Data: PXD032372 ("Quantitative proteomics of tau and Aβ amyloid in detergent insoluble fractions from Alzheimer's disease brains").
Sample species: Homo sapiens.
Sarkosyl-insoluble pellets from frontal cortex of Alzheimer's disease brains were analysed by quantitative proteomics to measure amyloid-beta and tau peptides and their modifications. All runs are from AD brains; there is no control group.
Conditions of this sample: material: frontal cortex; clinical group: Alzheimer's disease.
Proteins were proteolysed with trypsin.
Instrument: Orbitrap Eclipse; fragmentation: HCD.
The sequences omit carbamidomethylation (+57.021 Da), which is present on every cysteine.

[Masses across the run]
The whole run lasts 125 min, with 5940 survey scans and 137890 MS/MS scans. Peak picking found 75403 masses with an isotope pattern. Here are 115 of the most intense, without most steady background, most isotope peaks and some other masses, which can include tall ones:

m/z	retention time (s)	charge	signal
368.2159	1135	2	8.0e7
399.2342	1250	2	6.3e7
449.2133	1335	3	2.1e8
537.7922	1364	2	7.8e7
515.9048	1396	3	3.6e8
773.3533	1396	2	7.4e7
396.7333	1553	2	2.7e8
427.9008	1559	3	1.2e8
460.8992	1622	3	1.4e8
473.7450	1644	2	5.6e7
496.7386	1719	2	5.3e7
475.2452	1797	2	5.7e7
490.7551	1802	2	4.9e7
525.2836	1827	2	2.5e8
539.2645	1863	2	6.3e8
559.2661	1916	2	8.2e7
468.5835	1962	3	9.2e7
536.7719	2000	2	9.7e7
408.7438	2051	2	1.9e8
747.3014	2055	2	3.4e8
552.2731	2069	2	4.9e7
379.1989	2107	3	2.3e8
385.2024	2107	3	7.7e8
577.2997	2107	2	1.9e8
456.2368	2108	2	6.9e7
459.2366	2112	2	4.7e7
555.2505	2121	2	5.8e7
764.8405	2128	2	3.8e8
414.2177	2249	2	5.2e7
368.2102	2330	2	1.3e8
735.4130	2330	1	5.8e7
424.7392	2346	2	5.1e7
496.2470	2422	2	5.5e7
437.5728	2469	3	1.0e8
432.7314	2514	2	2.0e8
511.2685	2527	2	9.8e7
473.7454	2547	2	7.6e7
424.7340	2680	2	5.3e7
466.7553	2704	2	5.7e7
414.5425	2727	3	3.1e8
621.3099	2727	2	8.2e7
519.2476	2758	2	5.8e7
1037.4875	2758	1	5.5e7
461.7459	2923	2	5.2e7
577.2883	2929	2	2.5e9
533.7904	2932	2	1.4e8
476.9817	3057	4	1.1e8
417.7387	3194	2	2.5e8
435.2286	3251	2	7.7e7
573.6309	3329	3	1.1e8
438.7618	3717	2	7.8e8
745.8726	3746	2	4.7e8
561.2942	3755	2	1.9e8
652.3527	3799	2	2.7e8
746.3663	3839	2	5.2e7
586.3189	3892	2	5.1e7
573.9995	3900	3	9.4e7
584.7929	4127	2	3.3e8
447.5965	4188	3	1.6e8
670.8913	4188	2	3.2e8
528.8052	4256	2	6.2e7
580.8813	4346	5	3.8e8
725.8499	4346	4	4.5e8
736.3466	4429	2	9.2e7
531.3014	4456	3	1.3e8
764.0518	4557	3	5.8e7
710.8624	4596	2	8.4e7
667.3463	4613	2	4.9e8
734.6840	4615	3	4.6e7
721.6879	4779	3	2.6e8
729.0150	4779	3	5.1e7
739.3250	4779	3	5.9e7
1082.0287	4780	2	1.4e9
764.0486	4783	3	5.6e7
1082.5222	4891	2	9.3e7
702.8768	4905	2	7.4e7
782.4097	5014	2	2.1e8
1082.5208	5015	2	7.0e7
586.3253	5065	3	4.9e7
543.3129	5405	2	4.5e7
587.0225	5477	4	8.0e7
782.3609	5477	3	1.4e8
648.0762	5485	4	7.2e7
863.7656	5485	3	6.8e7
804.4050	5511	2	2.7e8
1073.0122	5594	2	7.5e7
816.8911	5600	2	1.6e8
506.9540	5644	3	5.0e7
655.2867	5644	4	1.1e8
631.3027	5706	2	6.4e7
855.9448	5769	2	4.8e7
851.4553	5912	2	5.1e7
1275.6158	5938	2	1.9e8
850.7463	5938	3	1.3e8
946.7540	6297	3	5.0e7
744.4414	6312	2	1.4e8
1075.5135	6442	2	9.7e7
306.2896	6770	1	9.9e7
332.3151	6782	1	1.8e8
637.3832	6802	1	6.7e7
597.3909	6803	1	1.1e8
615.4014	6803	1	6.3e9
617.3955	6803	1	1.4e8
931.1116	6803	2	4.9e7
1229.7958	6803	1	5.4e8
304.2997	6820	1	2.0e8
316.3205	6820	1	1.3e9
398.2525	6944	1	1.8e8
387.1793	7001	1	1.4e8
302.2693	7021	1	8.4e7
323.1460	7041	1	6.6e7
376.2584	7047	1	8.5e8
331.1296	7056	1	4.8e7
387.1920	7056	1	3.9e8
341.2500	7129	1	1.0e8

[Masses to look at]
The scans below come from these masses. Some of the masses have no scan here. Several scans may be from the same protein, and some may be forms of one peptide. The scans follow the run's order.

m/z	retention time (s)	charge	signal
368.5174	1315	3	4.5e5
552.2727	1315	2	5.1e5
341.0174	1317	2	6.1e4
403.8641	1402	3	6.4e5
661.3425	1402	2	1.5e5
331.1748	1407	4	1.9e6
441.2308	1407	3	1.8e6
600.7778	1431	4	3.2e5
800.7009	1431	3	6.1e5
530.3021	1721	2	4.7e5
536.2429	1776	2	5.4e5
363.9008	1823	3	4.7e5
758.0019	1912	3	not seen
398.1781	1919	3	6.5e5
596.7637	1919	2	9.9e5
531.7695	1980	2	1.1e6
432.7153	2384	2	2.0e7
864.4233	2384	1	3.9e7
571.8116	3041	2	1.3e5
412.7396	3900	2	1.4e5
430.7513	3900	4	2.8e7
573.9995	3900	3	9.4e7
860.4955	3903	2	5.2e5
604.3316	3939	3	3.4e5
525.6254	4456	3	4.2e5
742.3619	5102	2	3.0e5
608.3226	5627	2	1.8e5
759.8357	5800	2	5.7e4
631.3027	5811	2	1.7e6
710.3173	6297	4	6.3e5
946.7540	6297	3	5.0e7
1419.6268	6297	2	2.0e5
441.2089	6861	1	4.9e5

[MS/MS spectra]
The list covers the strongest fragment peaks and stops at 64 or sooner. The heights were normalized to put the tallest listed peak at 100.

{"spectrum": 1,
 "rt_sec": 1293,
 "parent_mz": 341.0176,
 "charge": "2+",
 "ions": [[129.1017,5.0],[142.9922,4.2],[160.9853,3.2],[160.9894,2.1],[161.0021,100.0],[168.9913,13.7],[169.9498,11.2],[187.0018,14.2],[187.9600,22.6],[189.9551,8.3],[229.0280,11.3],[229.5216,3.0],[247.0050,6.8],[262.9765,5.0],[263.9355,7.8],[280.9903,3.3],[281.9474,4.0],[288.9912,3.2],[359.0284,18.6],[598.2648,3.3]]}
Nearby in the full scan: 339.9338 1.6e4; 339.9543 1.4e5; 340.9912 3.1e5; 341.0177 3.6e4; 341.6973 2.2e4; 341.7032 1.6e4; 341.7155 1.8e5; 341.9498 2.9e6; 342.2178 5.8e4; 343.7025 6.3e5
Annotation: no assignments
Peptide candidates: not identified

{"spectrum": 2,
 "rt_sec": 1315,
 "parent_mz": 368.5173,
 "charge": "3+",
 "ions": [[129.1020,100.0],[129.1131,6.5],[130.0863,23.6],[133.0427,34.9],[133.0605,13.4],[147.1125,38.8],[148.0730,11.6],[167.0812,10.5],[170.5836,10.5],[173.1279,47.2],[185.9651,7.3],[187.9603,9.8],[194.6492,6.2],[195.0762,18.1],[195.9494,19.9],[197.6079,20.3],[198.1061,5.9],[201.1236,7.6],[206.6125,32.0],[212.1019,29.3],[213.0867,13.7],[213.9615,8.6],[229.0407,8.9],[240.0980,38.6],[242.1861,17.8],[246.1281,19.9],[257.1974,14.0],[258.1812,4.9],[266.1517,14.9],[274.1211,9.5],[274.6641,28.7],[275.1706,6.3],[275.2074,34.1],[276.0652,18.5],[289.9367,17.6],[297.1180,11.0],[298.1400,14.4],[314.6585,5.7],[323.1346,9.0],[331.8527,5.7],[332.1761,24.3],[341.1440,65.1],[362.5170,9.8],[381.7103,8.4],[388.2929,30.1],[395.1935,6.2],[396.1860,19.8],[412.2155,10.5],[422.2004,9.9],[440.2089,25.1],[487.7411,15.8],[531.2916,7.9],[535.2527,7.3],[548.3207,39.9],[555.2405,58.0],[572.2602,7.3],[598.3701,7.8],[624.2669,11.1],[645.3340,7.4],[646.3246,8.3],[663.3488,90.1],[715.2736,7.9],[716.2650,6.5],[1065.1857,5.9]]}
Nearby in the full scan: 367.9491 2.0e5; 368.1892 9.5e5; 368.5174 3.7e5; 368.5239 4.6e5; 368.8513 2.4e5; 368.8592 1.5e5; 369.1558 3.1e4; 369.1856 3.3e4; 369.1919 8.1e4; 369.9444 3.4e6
Annotation: 129.1020 y1-H2O; 663.3488 y5; 548.3207 y4; 147.1125 y1; 133.0427 imm C(cam); 275.2074 y2; 388.2929 y3; 274.6641 y4++; 332.1761 y5++; 130.0863 y1-NH3; 266.1517 y4-NH3++; 257.1974 y2-H2O; 213.0867 a2; 362.5170 prec-H2O+++; 381.7103 y6++; 646.3246 y5-NH3; 531.2916 y4-NH3; 645.3340 y5-H2O; 194.6492 y3++; 258.1812 y2-NH3
Peptide candidates: {"(-17.03)-QETVDCLKK": 0.95, "(-17.03)-QTEVDCLKK": 0.05}
The order of two neighbouring residues is in doubt.
From: Calcium/calmodulin-dependent protein kinase type II subunit alpha (CAMK2A, Q9UQM7) (or a close relative)

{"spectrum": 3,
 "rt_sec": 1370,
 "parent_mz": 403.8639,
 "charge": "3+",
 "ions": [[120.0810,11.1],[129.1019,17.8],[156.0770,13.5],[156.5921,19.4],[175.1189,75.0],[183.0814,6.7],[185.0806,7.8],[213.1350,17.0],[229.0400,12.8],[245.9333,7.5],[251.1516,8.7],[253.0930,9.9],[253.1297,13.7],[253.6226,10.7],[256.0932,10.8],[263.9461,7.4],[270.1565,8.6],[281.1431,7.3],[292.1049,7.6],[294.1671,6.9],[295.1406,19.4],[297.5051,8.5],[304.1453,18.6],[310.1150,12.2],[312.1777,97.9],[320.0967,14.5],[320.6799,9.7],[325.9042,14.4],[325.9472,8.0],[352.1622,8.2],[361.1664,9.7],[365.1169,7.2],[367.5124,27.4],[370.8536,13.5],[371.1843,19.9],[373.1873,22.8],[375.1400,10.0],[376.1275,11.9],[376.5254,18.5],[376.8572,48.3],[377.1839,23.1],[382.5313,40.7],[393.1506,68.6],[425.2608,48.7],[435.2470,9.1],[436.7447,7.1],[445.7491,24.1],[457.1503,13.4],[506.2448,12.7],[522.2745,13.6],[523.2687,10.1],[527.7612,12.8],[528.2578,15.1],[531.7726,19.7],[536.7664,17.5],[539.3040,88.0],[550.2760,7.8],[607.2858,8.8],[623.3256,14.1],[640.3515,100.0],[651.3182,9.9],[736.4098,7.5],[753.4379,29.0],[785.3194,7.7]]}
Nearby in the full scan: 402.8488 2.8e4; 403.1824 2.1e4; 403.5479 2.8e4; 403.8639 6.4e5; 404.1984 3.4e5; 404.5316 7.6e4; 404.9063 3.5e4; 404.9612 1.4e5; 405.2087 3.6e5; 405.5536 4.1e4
Annotation: 640.3515 y5; 312.1777 y2; 539.3040 y4; 175.1189 y1; 393.1506 b4-CH4SO; 425.2608 y3; 382.5313 prec-CH4SO+++; 753.4379 y6; 445.7491 y7++; 531.7726 y9++; 156.5921 y2++; 213.1350 y3++; 623.3256 y5-NH3; 522.2745 y4-NH3; 457.1503 b4; 310.1150 int. GDH; 256.0932 b3-CH4SO; 523.2687 y9-NH3++; 253.0930 int. DH; 320.6799 y5++; 607.2858 b6-CH4SO; 251.1516 int. HL; 270.1565 y4++; 297.5051 y7+++; 785.3194 b7; 736.4098 y6-NH3; 436.7447 y7-H2O++; 294.1671 y2-H2O
Peptide candidates: {"M(+15.99)GDHLTNLHR": 0.99}
From: Ferritin light chain (FTL, P02792)

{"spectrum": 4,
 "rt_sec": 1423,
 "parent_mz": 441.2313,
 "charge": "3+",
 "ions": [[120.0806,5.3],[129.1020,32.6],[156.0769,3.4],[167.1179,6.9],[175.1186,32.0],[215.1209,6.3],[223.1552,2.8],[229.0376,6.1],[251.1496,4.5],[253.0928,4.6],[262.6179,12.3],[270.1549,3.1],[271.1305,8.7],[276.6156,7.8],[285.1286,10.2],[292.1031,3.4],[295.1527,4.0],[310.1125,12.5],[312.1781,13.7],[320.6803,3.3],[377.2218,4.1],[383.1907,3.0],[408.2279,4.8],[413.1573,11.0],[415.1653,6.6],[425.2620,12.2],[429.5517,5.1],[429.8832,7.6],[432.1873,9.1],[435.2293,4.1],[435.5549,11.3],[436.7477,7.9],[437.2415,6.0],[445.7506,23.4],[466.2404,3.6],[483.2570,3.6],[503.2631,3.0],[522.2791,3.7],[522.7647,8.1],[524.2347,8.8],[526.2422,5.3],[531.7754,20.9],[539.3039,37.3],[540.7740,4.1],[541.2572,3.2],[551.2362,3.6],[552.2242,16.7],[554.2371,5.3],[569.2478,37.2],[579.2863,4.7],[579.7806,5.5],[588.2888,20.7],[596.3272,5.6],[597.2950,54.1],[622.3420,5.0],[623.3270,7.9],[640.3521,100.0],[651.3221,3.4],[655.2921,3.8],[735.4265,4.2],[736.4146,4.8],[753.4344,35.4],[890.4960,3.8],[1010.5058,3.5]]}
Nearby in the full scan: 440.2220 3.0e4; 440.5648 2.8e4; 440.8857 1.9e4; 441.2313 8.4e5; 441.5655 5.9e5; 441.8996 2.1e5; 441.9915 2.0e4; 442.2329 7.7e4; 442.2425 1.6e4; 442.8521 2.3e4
Compared with scan 3, the neutral mass is about 112.10 Da heavier. Recurring here: scan 3's y3, y4, y4++, y5, y5++, y6, y7++ and y9++. Moved by the same mass: that scan's b4 to 569.2478 (b5 here).
Annotation: 640.3521 y5; 597.2950 y10++; 539.3039 y4; 569.2478 b5; 753.4344 y6; 175.1186 y1; 445.7506 y7++; 531.7754 y9++; 588.2888 y10-H2O++; 552.2242 b5-NH3; 312.1781 y2; 310.1125 int. GDH; 425.2620 y3; 435.5549 prec-NH3+++; 285.1286 b5++; 432.1873 b4; 522.7647 y9-H2O++; 436.7477 y7-H2O++; 623.3270 y5-NH3; 276.6156 b5-NH3++; 415.1653 b4-NH3; 437.2415 y7-NH3++; 622.3420 y5-H2O; 736.4146 y6-NH3; 253.0928 int. DH; 251.1496 int. HL; 735.4265 y6-H2O; 435.2293 prec-H2O+++; 377.2218 y6++; 295.1527 y2-NH3; 890.4960 y7; 522.2791 y4-NH3; 551.2362 b5-H2O; 466.2404 int. HLTN; 1010.5058 b9; 320.6803 y5++; 541.2572 a5; 270.1549 y4++; 383.1907 b7-H2O++; 503.2631 y8++; 223.1552 int. HL-CO
Peptide candidates: {"KMGDHLTNLHR": 0.99}
From: Ferritin light chain (FTL, P02792)

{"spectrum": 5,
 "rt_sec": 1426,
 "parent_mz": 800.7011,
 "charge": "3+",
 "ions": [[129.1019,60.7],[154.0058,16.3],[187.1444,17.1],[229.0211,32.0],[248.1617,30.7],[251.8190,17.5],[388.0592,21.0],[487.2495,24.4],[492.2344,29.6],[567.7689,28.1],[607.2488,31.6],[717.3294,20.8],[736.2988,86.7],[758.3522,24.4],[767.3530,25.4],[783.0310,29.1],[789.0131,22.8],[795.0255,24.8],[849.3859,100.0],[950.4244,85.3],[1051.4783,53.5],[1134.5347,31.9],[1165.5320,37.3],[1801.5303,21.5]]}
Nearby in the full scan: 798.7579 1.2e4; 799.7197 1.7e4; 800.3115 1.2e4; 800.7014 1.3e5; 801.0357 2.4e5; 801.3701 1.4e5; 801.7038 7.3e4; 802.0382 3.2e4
Annotation: 849.3859 y7; 736.2988 y6; 950.4244 y8; 129.1019 y1-H2O; 1051.4783 y9; 1165.5320 y10; 1134.5347 b11; 607.2488 y5; 248.1617 y2; 492.2344 y4; 567.7689 b11++; 767.3530 b15-H2O++; 795.0255 prec-NH3+++; 487.2495 b5; 717.3294 b14-NH3++
Peptide candidates: {"KSDGVKESSESTNTTIEDEDTK": 0.90}
From: Calcium/calmodulin-dependent protein kinase type II subunit alpha (CAMK2A, Q9UQM7)

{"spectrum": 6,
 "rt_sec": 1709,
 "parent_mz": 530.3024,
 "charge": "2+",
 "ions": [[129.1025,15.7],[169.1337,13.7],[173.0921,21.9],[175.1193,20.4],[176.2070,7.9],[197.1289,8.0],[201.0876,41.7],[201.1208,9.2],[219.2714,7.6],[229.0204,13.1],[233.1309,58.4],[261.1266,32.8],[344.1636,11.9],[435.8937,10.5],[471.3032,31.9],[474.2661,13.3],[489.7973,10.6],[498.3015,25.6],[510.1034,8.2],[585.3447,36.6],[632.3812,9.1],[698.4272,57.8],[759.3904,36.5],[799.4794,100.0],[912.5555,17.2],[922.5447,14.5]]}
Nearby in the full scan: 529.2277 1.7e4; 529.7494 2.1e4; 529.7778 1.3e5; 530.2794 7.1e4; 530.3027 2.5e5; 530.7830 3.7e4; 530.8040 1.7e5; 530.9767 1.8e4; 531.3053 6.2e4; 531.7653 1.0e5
Annotation: 799.4794 y7; 233.1309 a2; 698.4272 y6; 585.3447 y5; 261.1266 b2; 471.3032 y4; 498.3015 prec-CH4SO++; 175.1193 y1; 912.5555 y8; 344.1636 b3-H2O; 197.1289 b2-CH4SO
Peptide candidates: {"M(+15.99)LTINPAKR": 0.99}
From: Calcium/calmodulin-dependent protein kinase type II subunit beta (CAMK2B, Q13554) (or a close relative)

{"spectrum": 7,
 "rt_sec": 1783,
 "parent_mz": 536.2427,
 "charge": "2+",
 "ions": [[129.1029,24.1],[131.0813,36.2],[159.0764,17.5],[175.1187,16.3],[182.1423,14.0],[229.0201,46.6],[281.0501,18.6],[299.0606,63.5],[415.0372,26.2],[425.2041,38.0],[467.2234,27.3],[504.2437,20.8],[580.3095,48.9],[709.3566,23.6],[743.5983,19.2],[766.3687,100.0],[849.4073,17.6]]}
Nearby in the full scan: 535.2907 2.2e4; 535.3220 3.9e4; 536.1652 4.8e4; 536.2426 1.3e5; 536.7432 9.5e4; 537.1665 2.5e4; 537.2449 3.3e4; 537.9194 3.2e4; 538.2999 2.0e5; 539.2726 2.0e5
Annotation: 766.3687 y6; 580.3095 y4; 131.0813 a2; 467.2234 y3; 709.3566 y5; 504.2437 prec-CH4SO++; 849.4073 y7-CH4SO; 159.0764 b2; 175.1187 y1
Peptide candidates: {"SAM(+15.99)GELYER": 0.99}
From: Neurofilament heavy polypeptide (NEFH, P12036)

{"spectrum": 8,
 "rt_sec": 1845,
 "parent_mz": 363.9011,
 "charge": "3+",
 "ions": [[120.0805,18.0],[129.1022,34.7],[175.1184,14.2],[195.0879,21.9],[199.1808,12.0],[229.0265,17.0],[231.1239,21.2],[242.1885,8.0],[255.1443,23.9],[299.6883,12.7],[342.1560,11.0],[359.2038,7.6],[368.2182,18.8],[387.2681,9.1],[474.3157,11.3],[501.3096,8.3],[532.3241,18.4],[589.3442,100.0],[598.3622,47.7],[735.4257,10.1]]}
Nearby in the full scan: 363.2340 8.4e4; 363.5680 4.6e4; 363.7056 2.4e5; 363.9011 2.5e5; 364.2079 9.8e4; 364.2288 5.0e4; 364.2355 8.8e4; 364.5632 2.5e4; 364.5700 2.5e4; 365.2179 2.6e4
Annotation: 598.3622 y5; 368.2182 y6++; 175.1184 y1; 299.6883 y5++; 199.1808 a2; 474.3157 b4-H2O; 735.4257 y6; 387.2681 y3; 501.3096 y4
Peptide candidates: {"LLKHPNIVR": 0.99}
From: Calcium/calmodulin-dependent protein kinase type II subunit alpha (CAMK2A, Q9UQM7) (or a close relative)

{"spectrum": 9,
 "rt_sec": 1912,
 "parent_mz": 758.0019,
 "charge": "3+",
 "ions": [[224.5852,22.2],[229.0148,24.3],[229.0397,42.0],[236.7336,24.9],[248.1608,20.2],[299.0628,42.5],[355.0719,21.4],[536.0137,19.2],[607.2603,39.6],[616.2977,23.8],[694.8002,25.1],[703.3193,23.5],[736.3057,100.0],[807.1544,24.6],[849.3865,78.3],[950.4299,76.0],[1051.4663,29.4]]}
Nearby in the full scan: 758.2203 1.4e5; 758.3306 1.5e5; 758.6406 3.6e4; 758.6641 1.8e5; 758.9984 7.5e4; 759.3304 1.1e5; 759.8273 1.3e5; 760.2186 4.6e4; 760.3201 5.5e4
Relative to scan 5, this peptide measures about 128.10 Da lighter. Shared peaks include that scan's y2, y5, y6, y7, y8 and y9.
Annotation: 736.3057 y6; 849.3865 y7; 950.4299 y8; 607.2603 y5; 1051.4663 y9; 616.2977 b6; 703.3193 b7; 248.1608 y2
Peptide candidates: {"SDGVKESSESTNTTIEDEDTK": 0.90}
From: Calcium/calmodulin-dependent protein kinase type II subunit alpha (CAMK2A, Q9UQM7)

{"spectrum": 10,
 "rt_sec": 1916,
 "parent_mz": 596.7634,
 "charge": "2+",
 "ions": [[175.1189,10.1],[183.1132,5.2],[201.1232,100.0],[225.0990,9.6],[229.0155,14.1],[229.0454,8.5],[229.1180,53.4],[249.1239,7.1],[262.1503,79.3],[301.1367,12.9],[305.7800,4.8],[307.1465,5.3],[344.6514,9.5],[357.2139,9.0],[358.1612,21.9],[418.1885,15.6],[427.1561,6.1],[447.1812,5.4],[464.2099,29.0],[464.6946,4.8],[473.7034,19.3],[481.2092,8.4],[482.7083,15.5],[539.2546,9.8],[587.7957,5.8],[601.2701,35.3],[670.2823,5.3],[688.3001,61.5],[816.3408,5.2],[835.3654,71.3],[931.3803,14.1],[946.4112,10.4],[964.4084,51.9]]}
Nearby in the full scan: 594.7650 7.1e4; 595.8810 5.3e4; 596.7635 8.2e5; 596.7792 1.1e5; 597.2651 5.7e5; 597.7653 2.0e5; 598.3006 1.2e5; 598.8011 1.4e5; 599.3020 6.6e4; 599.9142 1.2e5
Annotation: 201.1232 a2; 262.1503 y2; 835.3654 y7; 688.3001 y6; 229.1180 b2; 964.4084 y8; 601.2701 y5; 464.2099 y4; 358.1612 b3; 473.7034 y8-H2O++; 418.1885 y7++; 482.7083 y8++; 931.3803 b8; 301.1367 y5++; 946.4112 y8-H2O; 175.1189 y1; 539.2546 y9++; 225.0990 int. SH; 344.6514 y6++; 427.1561 int. SHSD; 447.1812 y4-NH3; 670.2823 y6-H2O; 816.3408 b7
Peptide candidates: {"DLEFSHSDSR": 0.99}
From: SURP and G-patch domain-containing protein 2 (SUGP2, Q8IX01)

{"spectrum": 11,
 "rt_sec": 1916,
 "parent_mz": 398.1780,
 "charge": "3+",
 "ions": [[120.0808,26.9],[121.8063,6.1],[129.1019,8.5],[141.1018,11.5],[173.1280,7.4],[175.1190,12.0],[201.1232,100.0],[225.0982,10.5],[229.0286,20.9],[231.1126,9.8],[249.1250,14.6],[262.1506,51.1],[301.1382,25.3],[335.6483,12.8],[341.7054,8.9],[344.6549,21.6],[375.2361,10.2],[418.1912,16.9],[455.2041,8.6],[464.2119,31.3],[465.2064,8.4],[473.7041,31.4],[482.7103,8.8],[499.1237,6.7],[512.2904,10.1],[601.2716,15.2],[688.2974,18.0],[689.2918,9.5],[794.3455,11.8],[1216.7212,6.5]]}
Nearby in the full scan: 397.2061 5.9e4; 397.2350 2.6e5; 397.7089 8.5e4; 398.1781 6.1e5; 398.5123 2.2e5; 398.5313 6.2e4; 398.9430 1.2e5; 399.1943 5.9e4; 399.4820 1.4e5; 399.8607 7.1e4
The same neutral mass as scan 10, in a different charge state and at about the same time. The peaks in common include scan 10's y2, y4, y5, y5++, y6, y6++, y7++ and y8++.
Annotation: 201.1232 a2; 262.1506 y2; 473.7041 y8-H2O++; 464.2119 y4; 120.0808 imm F; 301.1382 y5++; 344.6549 y6++; 688.2974 y6; 418.1912 y7++; 601.2716 y5; 335.6483 y6-H2O++; 175.1190 y1; 225.0982 int. SH; 482.7103 y8++
Peptide candidates: {"DLEFSHSDSR": 0.99}
From: SURP and G-patch domain-containing protein 2 (SUGP2, Q8IX01)

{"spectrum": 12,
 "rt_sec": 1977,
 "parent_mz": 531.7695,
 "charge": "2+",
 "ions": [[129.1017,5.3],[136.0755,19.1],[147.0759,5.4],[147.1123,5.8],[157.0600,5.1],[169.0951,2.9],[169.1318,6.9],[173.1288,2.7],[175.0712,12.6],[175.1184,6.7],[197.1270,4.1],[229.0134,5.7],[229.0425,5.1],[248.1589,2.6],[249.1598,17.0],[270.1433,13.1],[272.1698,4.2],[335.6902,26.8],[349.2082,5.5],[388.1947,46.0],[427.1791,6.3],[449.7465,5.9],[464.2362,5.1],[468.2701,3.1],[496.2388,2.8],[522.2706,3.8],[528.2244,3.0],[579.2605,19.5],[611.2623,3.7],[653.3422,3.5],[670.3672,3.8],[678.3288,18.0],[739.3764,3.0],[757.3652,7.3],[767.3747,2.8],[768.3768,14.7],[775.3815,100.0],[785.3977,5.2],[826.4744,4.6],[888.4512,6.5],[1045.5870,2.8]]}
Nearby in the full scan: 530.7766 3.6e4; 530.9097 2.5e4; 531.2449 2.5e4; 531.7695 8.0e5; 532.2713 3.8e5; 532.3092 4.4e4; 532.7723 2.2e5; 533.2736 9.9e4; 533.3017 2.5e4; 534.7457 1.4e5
Annotation: 775.3815 y7; 388.1947 y7++; 579.2605 y5; 678.3288 y6; 270.1433 b3-H2O; 175.0712 b2; 757.3652 y7-H2O; 169.1318 int. PV-CO; 427.1791 int. PVDD; 147.1123 y1; 349.2082 y3; 147.0759 a2; 129.1017 y1-H2O; 157.0600 b2-H2O; 464.2362 y4; 197.1270 int. PV; 248.1589 y2
Peptide candidates: {"SSLPVDDTTK": 0.99}
From: Adenylate kinase isoenzyme 5 (AK5, Q9Y6K8)

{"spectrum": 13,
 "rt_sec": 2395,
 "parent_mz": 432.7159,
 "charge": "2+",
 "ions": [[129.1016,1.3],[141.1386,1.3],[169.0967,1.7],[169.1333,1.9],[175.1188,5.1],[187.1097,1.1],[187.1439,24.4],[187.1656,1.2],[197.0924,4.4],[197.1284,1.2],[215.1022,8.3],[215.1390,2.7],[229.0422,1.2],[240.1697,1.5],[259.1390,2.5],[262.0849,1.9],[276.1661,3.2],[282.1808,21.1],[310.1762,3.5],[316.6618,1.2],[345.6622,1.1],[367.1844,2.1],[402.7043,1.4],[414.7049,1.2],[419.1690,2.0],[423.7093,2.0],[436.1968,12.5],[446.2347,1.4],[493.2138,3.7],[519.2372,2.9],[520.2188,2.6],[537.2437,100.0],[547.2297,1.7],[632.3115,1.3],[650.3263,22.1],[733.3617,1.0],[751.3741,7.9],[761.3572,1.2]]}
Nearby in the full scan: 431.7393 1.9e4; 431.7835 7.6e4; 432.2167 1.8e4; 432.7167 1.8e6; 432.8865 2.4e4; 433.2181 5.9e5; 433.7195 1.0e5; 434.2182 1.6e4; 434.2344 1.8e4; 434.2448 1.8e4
Annotation: 537.2437 y4; 187.1439 int. TI-CO; 650.3263 y5; 436.1968 y3; 215.1022 b2; 751.3741 y6; 175.1188 y1; 197.0924 b2-H2O; 310.1762 b3-H2O; 276.1661 y2; 519.2372 y4-H2O; 215.1390 int. TI; 520.2188 y4-NH3; 259.1390 y2-NH3; 367.1844 y6-H2O++; 419.1690 y3-NH3; 423.7093 prec-H2O++; 262.0849 int. TC; 632.3115 y5-H2O; 316.6618 y5-H2O++; 197.1284 int. TI-H2O; 187.1097 a2; 733.3617 y6-H2O
Peptide candidates: {"(+42.01)-ATITCTR": 0.99}
From: Calcium/calmodulin-dependent protein kinase type II subunit alpha (CAMK2A, Q9UQM7)

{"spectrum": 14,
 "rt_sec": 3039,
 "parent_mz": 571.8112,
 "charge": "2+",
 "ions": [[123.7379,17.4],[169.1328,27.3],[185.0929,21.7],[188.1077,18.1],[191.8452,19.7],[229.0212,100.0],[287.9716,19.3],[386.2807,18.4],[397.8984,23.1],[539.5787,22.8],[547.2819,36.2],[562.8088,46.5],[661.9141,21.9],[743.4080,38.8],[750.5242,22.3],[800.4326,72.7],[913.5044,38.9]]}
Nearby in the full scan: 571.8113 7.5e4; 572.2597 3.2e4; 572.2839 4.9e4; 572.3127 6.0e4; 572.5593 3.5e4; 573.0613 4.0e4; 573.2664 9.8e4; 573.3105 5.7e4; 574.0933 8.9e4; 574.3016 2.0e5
Annotation: 800.4326 y8; 562.8088 prec-H2O++; 913.5044 y9; 743.4080 y7; 547.2819 y5
Peptide candidates: {"QTLGPVLDSGR": 0.90}
From: Oxysterol-binding protein-related protein 3 (OSBPL3, Q9H4L5)

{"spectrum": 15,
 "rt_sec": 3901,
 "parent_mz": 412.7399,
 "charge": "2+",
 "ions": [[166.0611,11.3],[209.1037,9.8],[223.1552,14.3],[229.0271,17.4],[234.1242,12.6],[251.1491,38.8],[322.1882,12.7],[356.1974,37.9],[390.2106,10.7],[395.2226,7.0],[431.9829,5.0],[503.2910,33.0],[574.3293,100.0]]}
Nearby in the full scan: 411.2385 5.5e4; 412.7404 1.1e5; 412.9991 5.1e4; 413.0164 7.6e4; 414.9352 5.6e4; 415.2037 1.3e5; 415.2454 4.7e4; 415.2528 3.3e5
Annotation: 574.3293 y6; 251.1491 b2; 356.1974 y7++; 503.2910 y5; 223.1552 a2; 322.1882 b3; 390.2106 y4; 209.1037 int. HA
Peptide candidates: {"LHALGSAR": 0.99}
From: Ferritin light chain (FTL, P02792)

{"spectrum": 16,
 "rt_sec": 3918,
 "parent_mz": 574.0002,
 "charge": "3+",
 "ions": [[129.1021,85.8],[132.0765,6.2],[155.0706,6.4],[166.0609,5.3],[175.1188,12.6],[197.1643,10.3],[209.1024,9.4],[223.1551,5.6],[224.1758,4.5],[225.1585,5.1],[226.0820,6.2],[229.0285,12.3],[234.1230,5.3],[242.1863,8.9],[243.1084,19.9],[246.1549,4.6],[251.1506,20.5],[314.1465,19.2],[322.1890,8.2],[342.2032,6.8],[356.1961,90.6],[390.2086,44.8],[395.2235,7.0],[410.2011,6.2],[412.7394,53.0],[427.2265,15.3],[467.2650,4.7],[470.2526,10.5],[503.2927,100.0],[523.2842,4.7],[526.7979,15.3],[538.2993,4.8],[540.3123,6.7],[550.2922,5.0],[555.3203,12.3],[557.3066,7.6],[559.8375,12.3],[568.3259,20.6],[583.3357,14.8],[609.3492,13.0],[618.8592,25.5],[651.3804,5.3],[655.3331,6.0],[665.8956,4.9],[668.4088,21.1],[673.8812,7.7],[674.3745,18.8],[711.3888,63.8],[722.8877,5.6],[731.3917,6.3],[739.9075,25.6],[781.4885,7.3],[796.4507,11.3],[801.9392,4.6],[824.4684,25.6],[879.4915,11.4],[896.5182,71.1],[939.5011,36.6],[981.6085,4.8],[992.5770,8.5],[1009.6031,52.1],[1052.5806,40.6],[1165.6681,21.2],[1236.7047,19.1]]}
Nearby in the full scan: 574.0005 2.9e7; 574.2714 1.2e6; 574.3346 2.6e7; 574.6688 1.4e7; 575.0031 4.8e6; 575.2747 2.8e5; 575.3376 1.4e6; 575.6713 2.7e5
Against scan 15, this peptide measures about 895.51 Da heavier. The two peak together, so the shorter may have broken off the longer in the ion source. Recurring here: that scan's y4, y5 and y7++.
Annotation: 503.2927 y5; 356.1961 y7++; 896.5182 b8; 711.3888 y7; 412.7394 y8++; 1009.6031 b9; 390.2086 y4; 1052.5806 y10; 939.5011 y9; 739.9075 y14++; 824.4684 y8; 618.8592 y12++; 1165.6681 y11; 668.4088 b6; 568.3259 prec-NH3+++; 251.1506 int. LH; 243.1084 int. NQ; 314.1465 int. NQA; 1236.7047 y12; 674.3745 y13-NH3++; 526.7979 y10++; 427.2265 int. LNQA; 583.3357 y11++; 609.3492 b11++; 175.1188 y1; 555.3203 b5; 879.4915 b8-NH3; 796.4507 y15++; 470.2526 y9++; 209.1024 int. HA; 242.1863 b2; 992.5770 b9-NH3; 322.1890 int. LHA; 673.8812 y13-H2O++; 557.3066 y6-NH3; 781.4885 b7; 342.2032 int. LLD; 731.3917 y14-NH3++; 223.1551 int. LH-CO; 651.3804 b6-NH3; 225.1585 b2-NH3; 665.8956 b12++; 981.6085 a9; 538.2993 b5-NH3; 467.2650 b4-NH3; 246.1549 y2; 224.1758 b2-H2O
Peptide candidates: {"KLNQALLDLHALGSAR": 0.99}
From: Ferritin light chain (FTL, P02792)

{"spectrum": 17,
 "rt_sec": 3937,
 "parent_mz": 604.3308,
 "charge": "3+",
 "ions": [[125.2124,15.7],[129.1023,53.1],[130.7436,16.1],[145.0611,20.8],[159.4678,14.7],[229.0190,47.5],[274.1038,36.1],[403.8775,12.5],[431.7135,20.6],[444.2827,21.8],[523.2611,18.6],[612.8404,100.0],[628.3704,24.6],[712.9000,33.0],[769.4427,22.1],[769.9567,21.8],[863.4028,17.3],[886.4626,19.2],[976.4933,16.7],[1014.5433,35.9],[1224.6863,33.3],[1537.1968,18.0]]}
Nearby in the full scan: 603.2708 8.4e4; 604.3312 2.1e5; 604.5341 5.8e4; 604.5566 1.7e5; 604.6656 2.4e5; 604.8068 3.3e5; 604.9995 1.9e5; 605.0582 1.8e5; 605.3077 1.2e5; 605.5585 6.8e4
Annotation: 612.8404 y11++; 129.1023 y1-H2O; 274.1038 b3; 1014.5433 y9; 1224.6863 y11; 712.9000 y13++; 628.3704 y6; 769.4427 y14++; 444.2827 y4; 145.0611 b2; 886.4626 y8
Peptide candidates: {"SGEISLPIKEEPSPISK": 0.99}
From: Myocardin-related transcription factor B (MRTFB, Q9ULH7)

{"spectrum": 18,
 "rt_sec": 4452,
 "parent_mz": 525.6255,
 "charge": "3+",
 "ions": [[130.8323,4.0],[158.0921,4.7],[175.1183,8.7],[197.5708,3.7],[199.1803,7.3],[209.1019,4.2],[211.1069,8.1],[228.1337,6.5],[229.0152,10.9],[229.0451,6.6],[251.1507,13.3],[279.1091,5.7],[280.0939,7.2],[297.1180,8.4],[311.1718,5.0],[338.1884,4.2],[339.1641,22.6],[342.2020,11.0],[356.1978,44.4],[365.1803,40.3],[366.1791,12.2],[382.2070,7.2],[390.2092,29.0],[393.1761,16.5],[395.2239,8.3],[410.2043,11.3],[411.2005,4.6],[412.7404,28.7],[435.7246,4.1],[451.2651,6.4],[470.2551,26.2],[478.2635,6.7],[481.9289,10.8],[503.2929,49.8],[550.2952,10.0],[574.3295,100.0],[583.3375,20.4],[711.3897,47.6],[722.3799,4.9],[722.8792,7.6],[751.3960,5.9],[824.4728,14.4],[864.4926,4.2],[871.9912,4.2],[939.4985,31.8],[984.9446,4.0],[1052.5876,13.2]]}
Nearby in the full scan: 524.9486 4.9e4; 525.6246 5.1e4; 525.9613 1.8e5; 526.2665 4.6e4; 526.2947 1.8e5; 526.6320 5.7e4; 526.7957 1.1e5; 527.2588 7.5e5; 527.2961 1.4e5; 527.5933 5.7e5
Annotation: 574.3295 y6; 503.2929 y5; 711.3897 y7; 356.1978 y7++; 939.4985 y9; 390.2092 y4; 412.7404 y8++; 470.2551 y9++; 339.1641 b3; 583.3375 y11++; 393.1761 b4-NH3; 824.4728 y8; 251.1507 int. LH; 1052.5876 y10; 366.1791 int. DLH; 410.2043 b4; 342.2020 int. LLD; 175.1183 y1; 297.1180 int. N(-17.03)QA; 211.1069 b2; 722.8792 y14-NH3++; 382.2070 a4; 751.3960 b7; 311.1718 a3; 158.0921 y1-NH3; 209.1019 int. HA
Peptide candidates: {"LN(-17.03)QALLDLHALGSAR": 0.40, "LNQ(-17.03)ALLDLHALGSAR": 0.35}
The doubt is over which residue is modified.
From: Ferritin light chain (FTL, P02792), if the peptide is right

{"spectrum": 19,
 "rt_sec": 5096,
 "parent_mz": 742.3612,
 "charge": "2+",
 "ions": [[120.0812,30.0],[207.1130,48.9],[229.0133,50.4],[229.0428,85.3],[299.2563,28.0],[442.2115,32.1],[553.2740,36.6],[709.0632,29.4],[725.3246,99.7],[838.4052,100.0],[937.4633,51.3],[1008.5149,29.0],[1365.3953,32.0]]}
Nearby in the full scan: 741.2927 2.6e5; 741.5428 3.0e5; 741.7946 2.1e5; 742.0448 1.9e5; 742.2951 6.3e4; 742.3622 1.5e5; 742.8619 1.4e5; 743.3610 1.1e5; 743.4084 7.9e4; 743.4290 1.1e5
Annotation: 838.4052 y8; 725.3246 y7; 937.4633 y9; 207.1130 a2; 553.2740 y5; 120.0812 imm F; 1008.5149 y10
Peptide candidates: {"SFGPSAVLGDFGSSR": 0.90}
From: SURP and G-patch domain-containing protein 2 (SUGP2, Q8IX01)

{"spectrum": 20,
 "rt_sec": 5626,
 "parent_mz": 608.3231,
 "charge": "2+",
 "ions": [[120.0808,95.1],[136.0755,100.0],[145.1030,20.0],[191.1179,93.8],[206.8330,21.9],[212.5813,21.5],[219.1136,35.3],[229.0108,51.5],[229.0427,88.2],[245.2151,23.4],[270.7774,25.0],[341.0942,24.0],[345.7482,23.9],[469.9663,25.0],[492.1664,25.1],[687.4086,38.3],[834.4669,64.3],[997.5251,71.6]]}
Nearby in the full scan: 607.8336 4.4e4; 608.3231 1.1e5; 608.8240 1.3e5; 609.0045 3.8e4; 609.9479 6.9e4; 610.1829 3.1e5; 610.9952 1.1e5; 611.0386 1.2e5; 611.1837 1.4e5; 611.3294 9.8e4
Annotation: 136.0755 imm Y; 120.0808 imm F; 191.1179 a2; 997.5251 y8; 834.4669 y7; 687.4086 y6; 219.1136 b2
Peptide candidates: {"AFYFENLLAK": 0.80}
From: a variant or close relative of Calcium/calmodulin-dependent protein kinase type II subunit beta (CAMK2B, Q13554), if the peptide is right

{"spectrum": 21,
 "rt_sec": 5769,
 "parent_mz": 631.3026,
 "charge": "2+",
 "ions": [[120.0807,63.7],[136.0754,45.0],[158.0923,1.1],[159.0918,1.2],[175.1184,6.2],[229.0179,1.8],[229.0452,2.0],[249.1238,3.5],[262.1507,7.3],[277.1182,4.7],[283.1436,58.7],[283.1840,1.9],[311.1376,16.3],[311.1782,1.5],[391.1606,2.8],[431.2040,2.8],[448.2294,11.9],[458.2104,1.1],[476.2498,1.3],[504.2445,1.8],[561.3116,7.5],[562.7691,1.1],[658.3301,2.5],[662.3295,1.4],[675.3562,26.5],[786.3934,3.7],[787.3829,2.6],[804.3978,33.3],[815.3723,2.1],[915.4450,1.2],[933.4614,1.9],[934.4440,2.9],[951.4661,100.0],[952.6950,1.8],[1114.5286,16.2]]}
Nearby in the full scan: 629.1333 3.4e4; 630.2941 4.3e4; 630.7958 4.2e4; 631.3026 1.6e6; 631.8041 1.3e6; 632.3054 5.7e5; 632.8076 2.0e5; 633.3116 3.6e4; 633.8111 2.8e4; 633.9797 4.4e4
Annotation: 951.4661 y7; 120.0807 imm F; 283.1436 a2; 136.0754 imm Y; 804.3978 y6; 675.3562 y5; 311.1376 b2; 1114.5286 y8; 448.2294 y3; 561.3116 y4; 262.1507 y2; 175.1184 y1; 277.1182 int. FE; 786.3934 y6-H2O; 249.1238 int. FE-CO; 934.4440 y7-NH3; 391.1606 int. FEN; 431.2040 y3-NH3; 658.3301 y5-NH3; 933.4614 y7-H2O; 504.2445 int. FENL; 159.0918 imm W; 158.0923 y1-NH3; 458.2104 b3
Peptide candidates: {"FYFENLWSR": 0.99}
From: Calcium/calmodulin-dependent protein kinase type II subunit alpha (CAMK2A, Q9UQM7)

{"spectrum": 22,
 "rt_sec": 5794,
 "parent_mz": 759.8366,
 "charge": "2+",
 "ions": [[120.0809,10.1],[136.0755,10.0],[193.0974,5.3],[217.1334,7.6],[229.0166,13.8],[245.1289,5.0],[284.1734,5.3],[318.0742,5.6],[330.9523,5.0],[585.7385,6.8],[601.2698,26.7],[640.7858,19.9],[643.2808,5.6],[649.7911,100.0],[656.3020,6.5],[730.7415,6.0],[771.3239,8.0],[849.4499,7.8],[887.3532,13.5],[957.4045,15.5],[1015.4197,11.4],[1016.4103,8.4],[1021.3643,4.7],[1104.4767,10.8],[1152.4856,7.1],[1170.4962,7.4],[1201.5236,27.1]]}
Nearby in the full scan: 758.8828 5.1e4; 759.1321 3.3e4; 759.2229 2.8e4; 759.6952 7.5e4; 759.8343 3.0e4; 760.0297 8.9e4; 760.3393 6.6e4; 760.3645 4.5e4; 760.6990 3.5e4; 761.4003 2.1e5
Annotation: 649.7911 y10++; 1201.5236 y9; 601.2698 y9++; 640.7858 y10-H2O++; 957.4045 y7; 1104.4767 y8; 120.0809 imm F; 136.0755 imm Y; 771.3239 y6; 217.1334 int. PF-CO; 656.3020 y5; 193.0974 a2; 284.1734 y2; 245.1289 int. PF
Peptide candidates: {"GYPPFWDEDQHK": 0.99}
From: Calcium/calmodulin-dependent protein kinase type II subunit beta (CAMK2B, Q13554) (or a close relative)

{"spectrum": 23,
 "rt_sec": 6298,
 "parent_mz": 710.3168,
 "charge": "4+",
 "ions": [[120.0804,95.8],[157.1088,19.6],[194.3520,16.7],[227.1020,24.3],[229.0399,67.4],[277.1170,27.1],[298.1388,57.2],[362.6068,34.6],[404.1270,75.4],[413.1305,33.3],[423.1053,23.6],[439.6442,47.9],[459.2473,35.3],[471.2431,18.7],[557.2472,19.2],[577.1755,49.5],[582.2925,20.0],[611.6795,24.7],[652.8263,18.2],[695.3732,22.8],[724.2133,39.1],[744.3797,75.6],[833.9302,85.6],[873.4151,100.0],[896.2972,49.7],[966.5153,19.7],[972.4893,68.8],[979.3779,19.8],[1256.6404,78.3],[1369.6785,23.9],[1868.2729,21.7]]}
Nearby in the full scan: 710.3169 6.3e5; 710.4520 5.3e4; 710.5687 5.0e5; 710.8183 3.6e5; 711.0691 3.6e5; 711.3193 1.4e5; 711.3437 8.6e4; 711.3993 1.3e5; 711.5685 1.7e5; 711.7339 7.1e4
Annotation: 873.4151 y7; 120.0804 imm F; 833.9302 y15++; 1256.6404 y11; 744.3797 y6; 972.4893 y8; 298.1388 int. PEA; 896.2972 b8; 577.1755 b5; 724.2133 b6; 459.2473 y3; 277.1170 int. FE; 227.1020 int. EP; 423.1053 b3; 582.2925 int. PEALGN; 157.1088 y1-H2O; 557.2472 y4-NH3
Peptide candidates: {"M(+15.99)CDPGM(+15.99)TAFEPEALGNLVEGLDFHR": 0.90}
From: Calcium/calmodulin-dependent protein kinase type II subunit alpha (CAMK2A, Q9UQM7)

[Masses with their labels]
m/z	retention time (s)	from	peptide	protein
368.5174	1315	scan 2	(-17.03)-QETVDCLKK	CAMK2A (or a close relative)
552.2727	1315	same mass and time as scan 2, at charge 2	(-17.03)-QETVDCLKK	CAMK2A (or a close relative)
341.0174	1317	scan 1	unlabelled	-
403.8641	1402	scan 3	M(+15.99)GDHLTNLHR	FTL
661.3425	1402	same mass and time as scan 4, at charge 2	KMGDHLTNLHR	FTL
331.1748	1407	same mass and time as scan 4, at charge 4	KMGDHLTNLHR	FTL
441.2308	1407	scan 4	KMGDHLTNLHR	FTL
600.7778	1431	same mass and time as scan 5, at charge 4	KSDGVKESSESTNTTIEDEDTK	CAMK2A
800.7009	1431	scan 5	KSDGVKESSESTNTTIEDEDTK	CAMK2A
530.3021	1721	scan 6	M(+15.99)LTINPAKR	CAMK2B (or a close relative)
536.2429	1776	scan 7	SAM(+15.99)GELYER	NEFH
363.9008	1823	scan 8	LLKHPNIVR	CAMK2A (or a close relative)
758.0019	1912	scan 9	SDGVKESSESTNTTIEDEDTK	CAMK2A
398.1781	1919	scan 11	DLEFSHSDSR	SUGP2
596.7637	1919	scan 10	DLEFSHSDSR	SUGP2
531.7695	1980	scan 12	SSLPVDDTTK	AK5
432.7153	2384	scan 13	(+42.01)-ATITCTR	CAMK2A
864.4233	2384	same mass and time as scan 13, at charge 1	(+42.01)-ATITCTR	CAMK2A
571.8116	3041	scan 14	QTLGPVLDSGR	OSBPL3
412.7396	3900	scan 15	LHALGSAR	FTL
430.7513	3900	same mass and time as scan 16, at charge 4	KLNQALLDLHALGSAR	FTL
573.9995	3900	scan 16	KLNQALLDLHALGSAR	FTL
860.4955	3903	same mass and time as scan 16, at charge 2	KLNQALLDLHALGSAR	FTL
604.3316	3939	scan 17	SGEISLPIKEEPSPISK	MRTFB
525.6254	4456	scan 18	LN(-17.03)QALLDLHALGSAR (only a guess)	FTL, if the peptide is right
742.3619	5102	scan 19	SFGPSAVLGDFGSSR	SUGP2
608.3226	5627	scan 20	AFYFENLLAK (uncertain)	a variant or close relative of CAMK2B, if the peptide is right
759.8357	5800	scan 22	GYPPFWDEDQHK	CAMK2B (or a close relative)
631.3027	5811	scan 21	FYFENLWSR	CAMK2A
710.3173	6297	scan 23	M(+15.99)CDPGM(+15.99)TAFEPEALGNLVEGLDFHR	CAMK2A
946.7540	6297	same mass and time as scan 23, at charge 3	M(+15.99)CDPGM(+15.99)TAFEPEALGNLVEGLDFHR	CAMK2A
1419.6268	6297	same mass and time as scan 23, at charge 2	M(+15.99)CDPGM(+15.99)TAFEPEALGNLVEGLDFHR	CAMK2A
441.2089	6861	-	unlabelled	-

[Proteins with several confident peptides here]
- Scans 2, 5, 8, 9, 13, 21 and 23: 7 peptides of Calcium/calmodulin-dependent protein kinase type II subunit alpha (CAMK2A, Q9UQM7). These scans cover residues 2-8, 66-74, 284-292, 323-344 and 372-405 of its 478 residues. 2 of the peptides could also come from a close relative.
- Scans 3, 4, 15 and 16: 4 peptides of Ferritin light chain (FTL, P02792). These scans cover residues 106-121 and 144-154 of its 175 residues. Scan 18 may belong here too.
- Scans 6 and 22: 2 peptides of Calcium/calmodulin-dependent protein kinase type II subunit beta (CAMK2B, Q13554). These scans cover residues 210-221 and 252-260 of its 666 residues. Each could also come from a close relative. Scan 20 may belong here too.
- Scans 10, 11 and 19: 2 peptides of SURP and G-patch domain-containing protein 2 (SUGP2, Q8IX01). These scans cover residues 110-119 and 163-177 of its 1082 residues.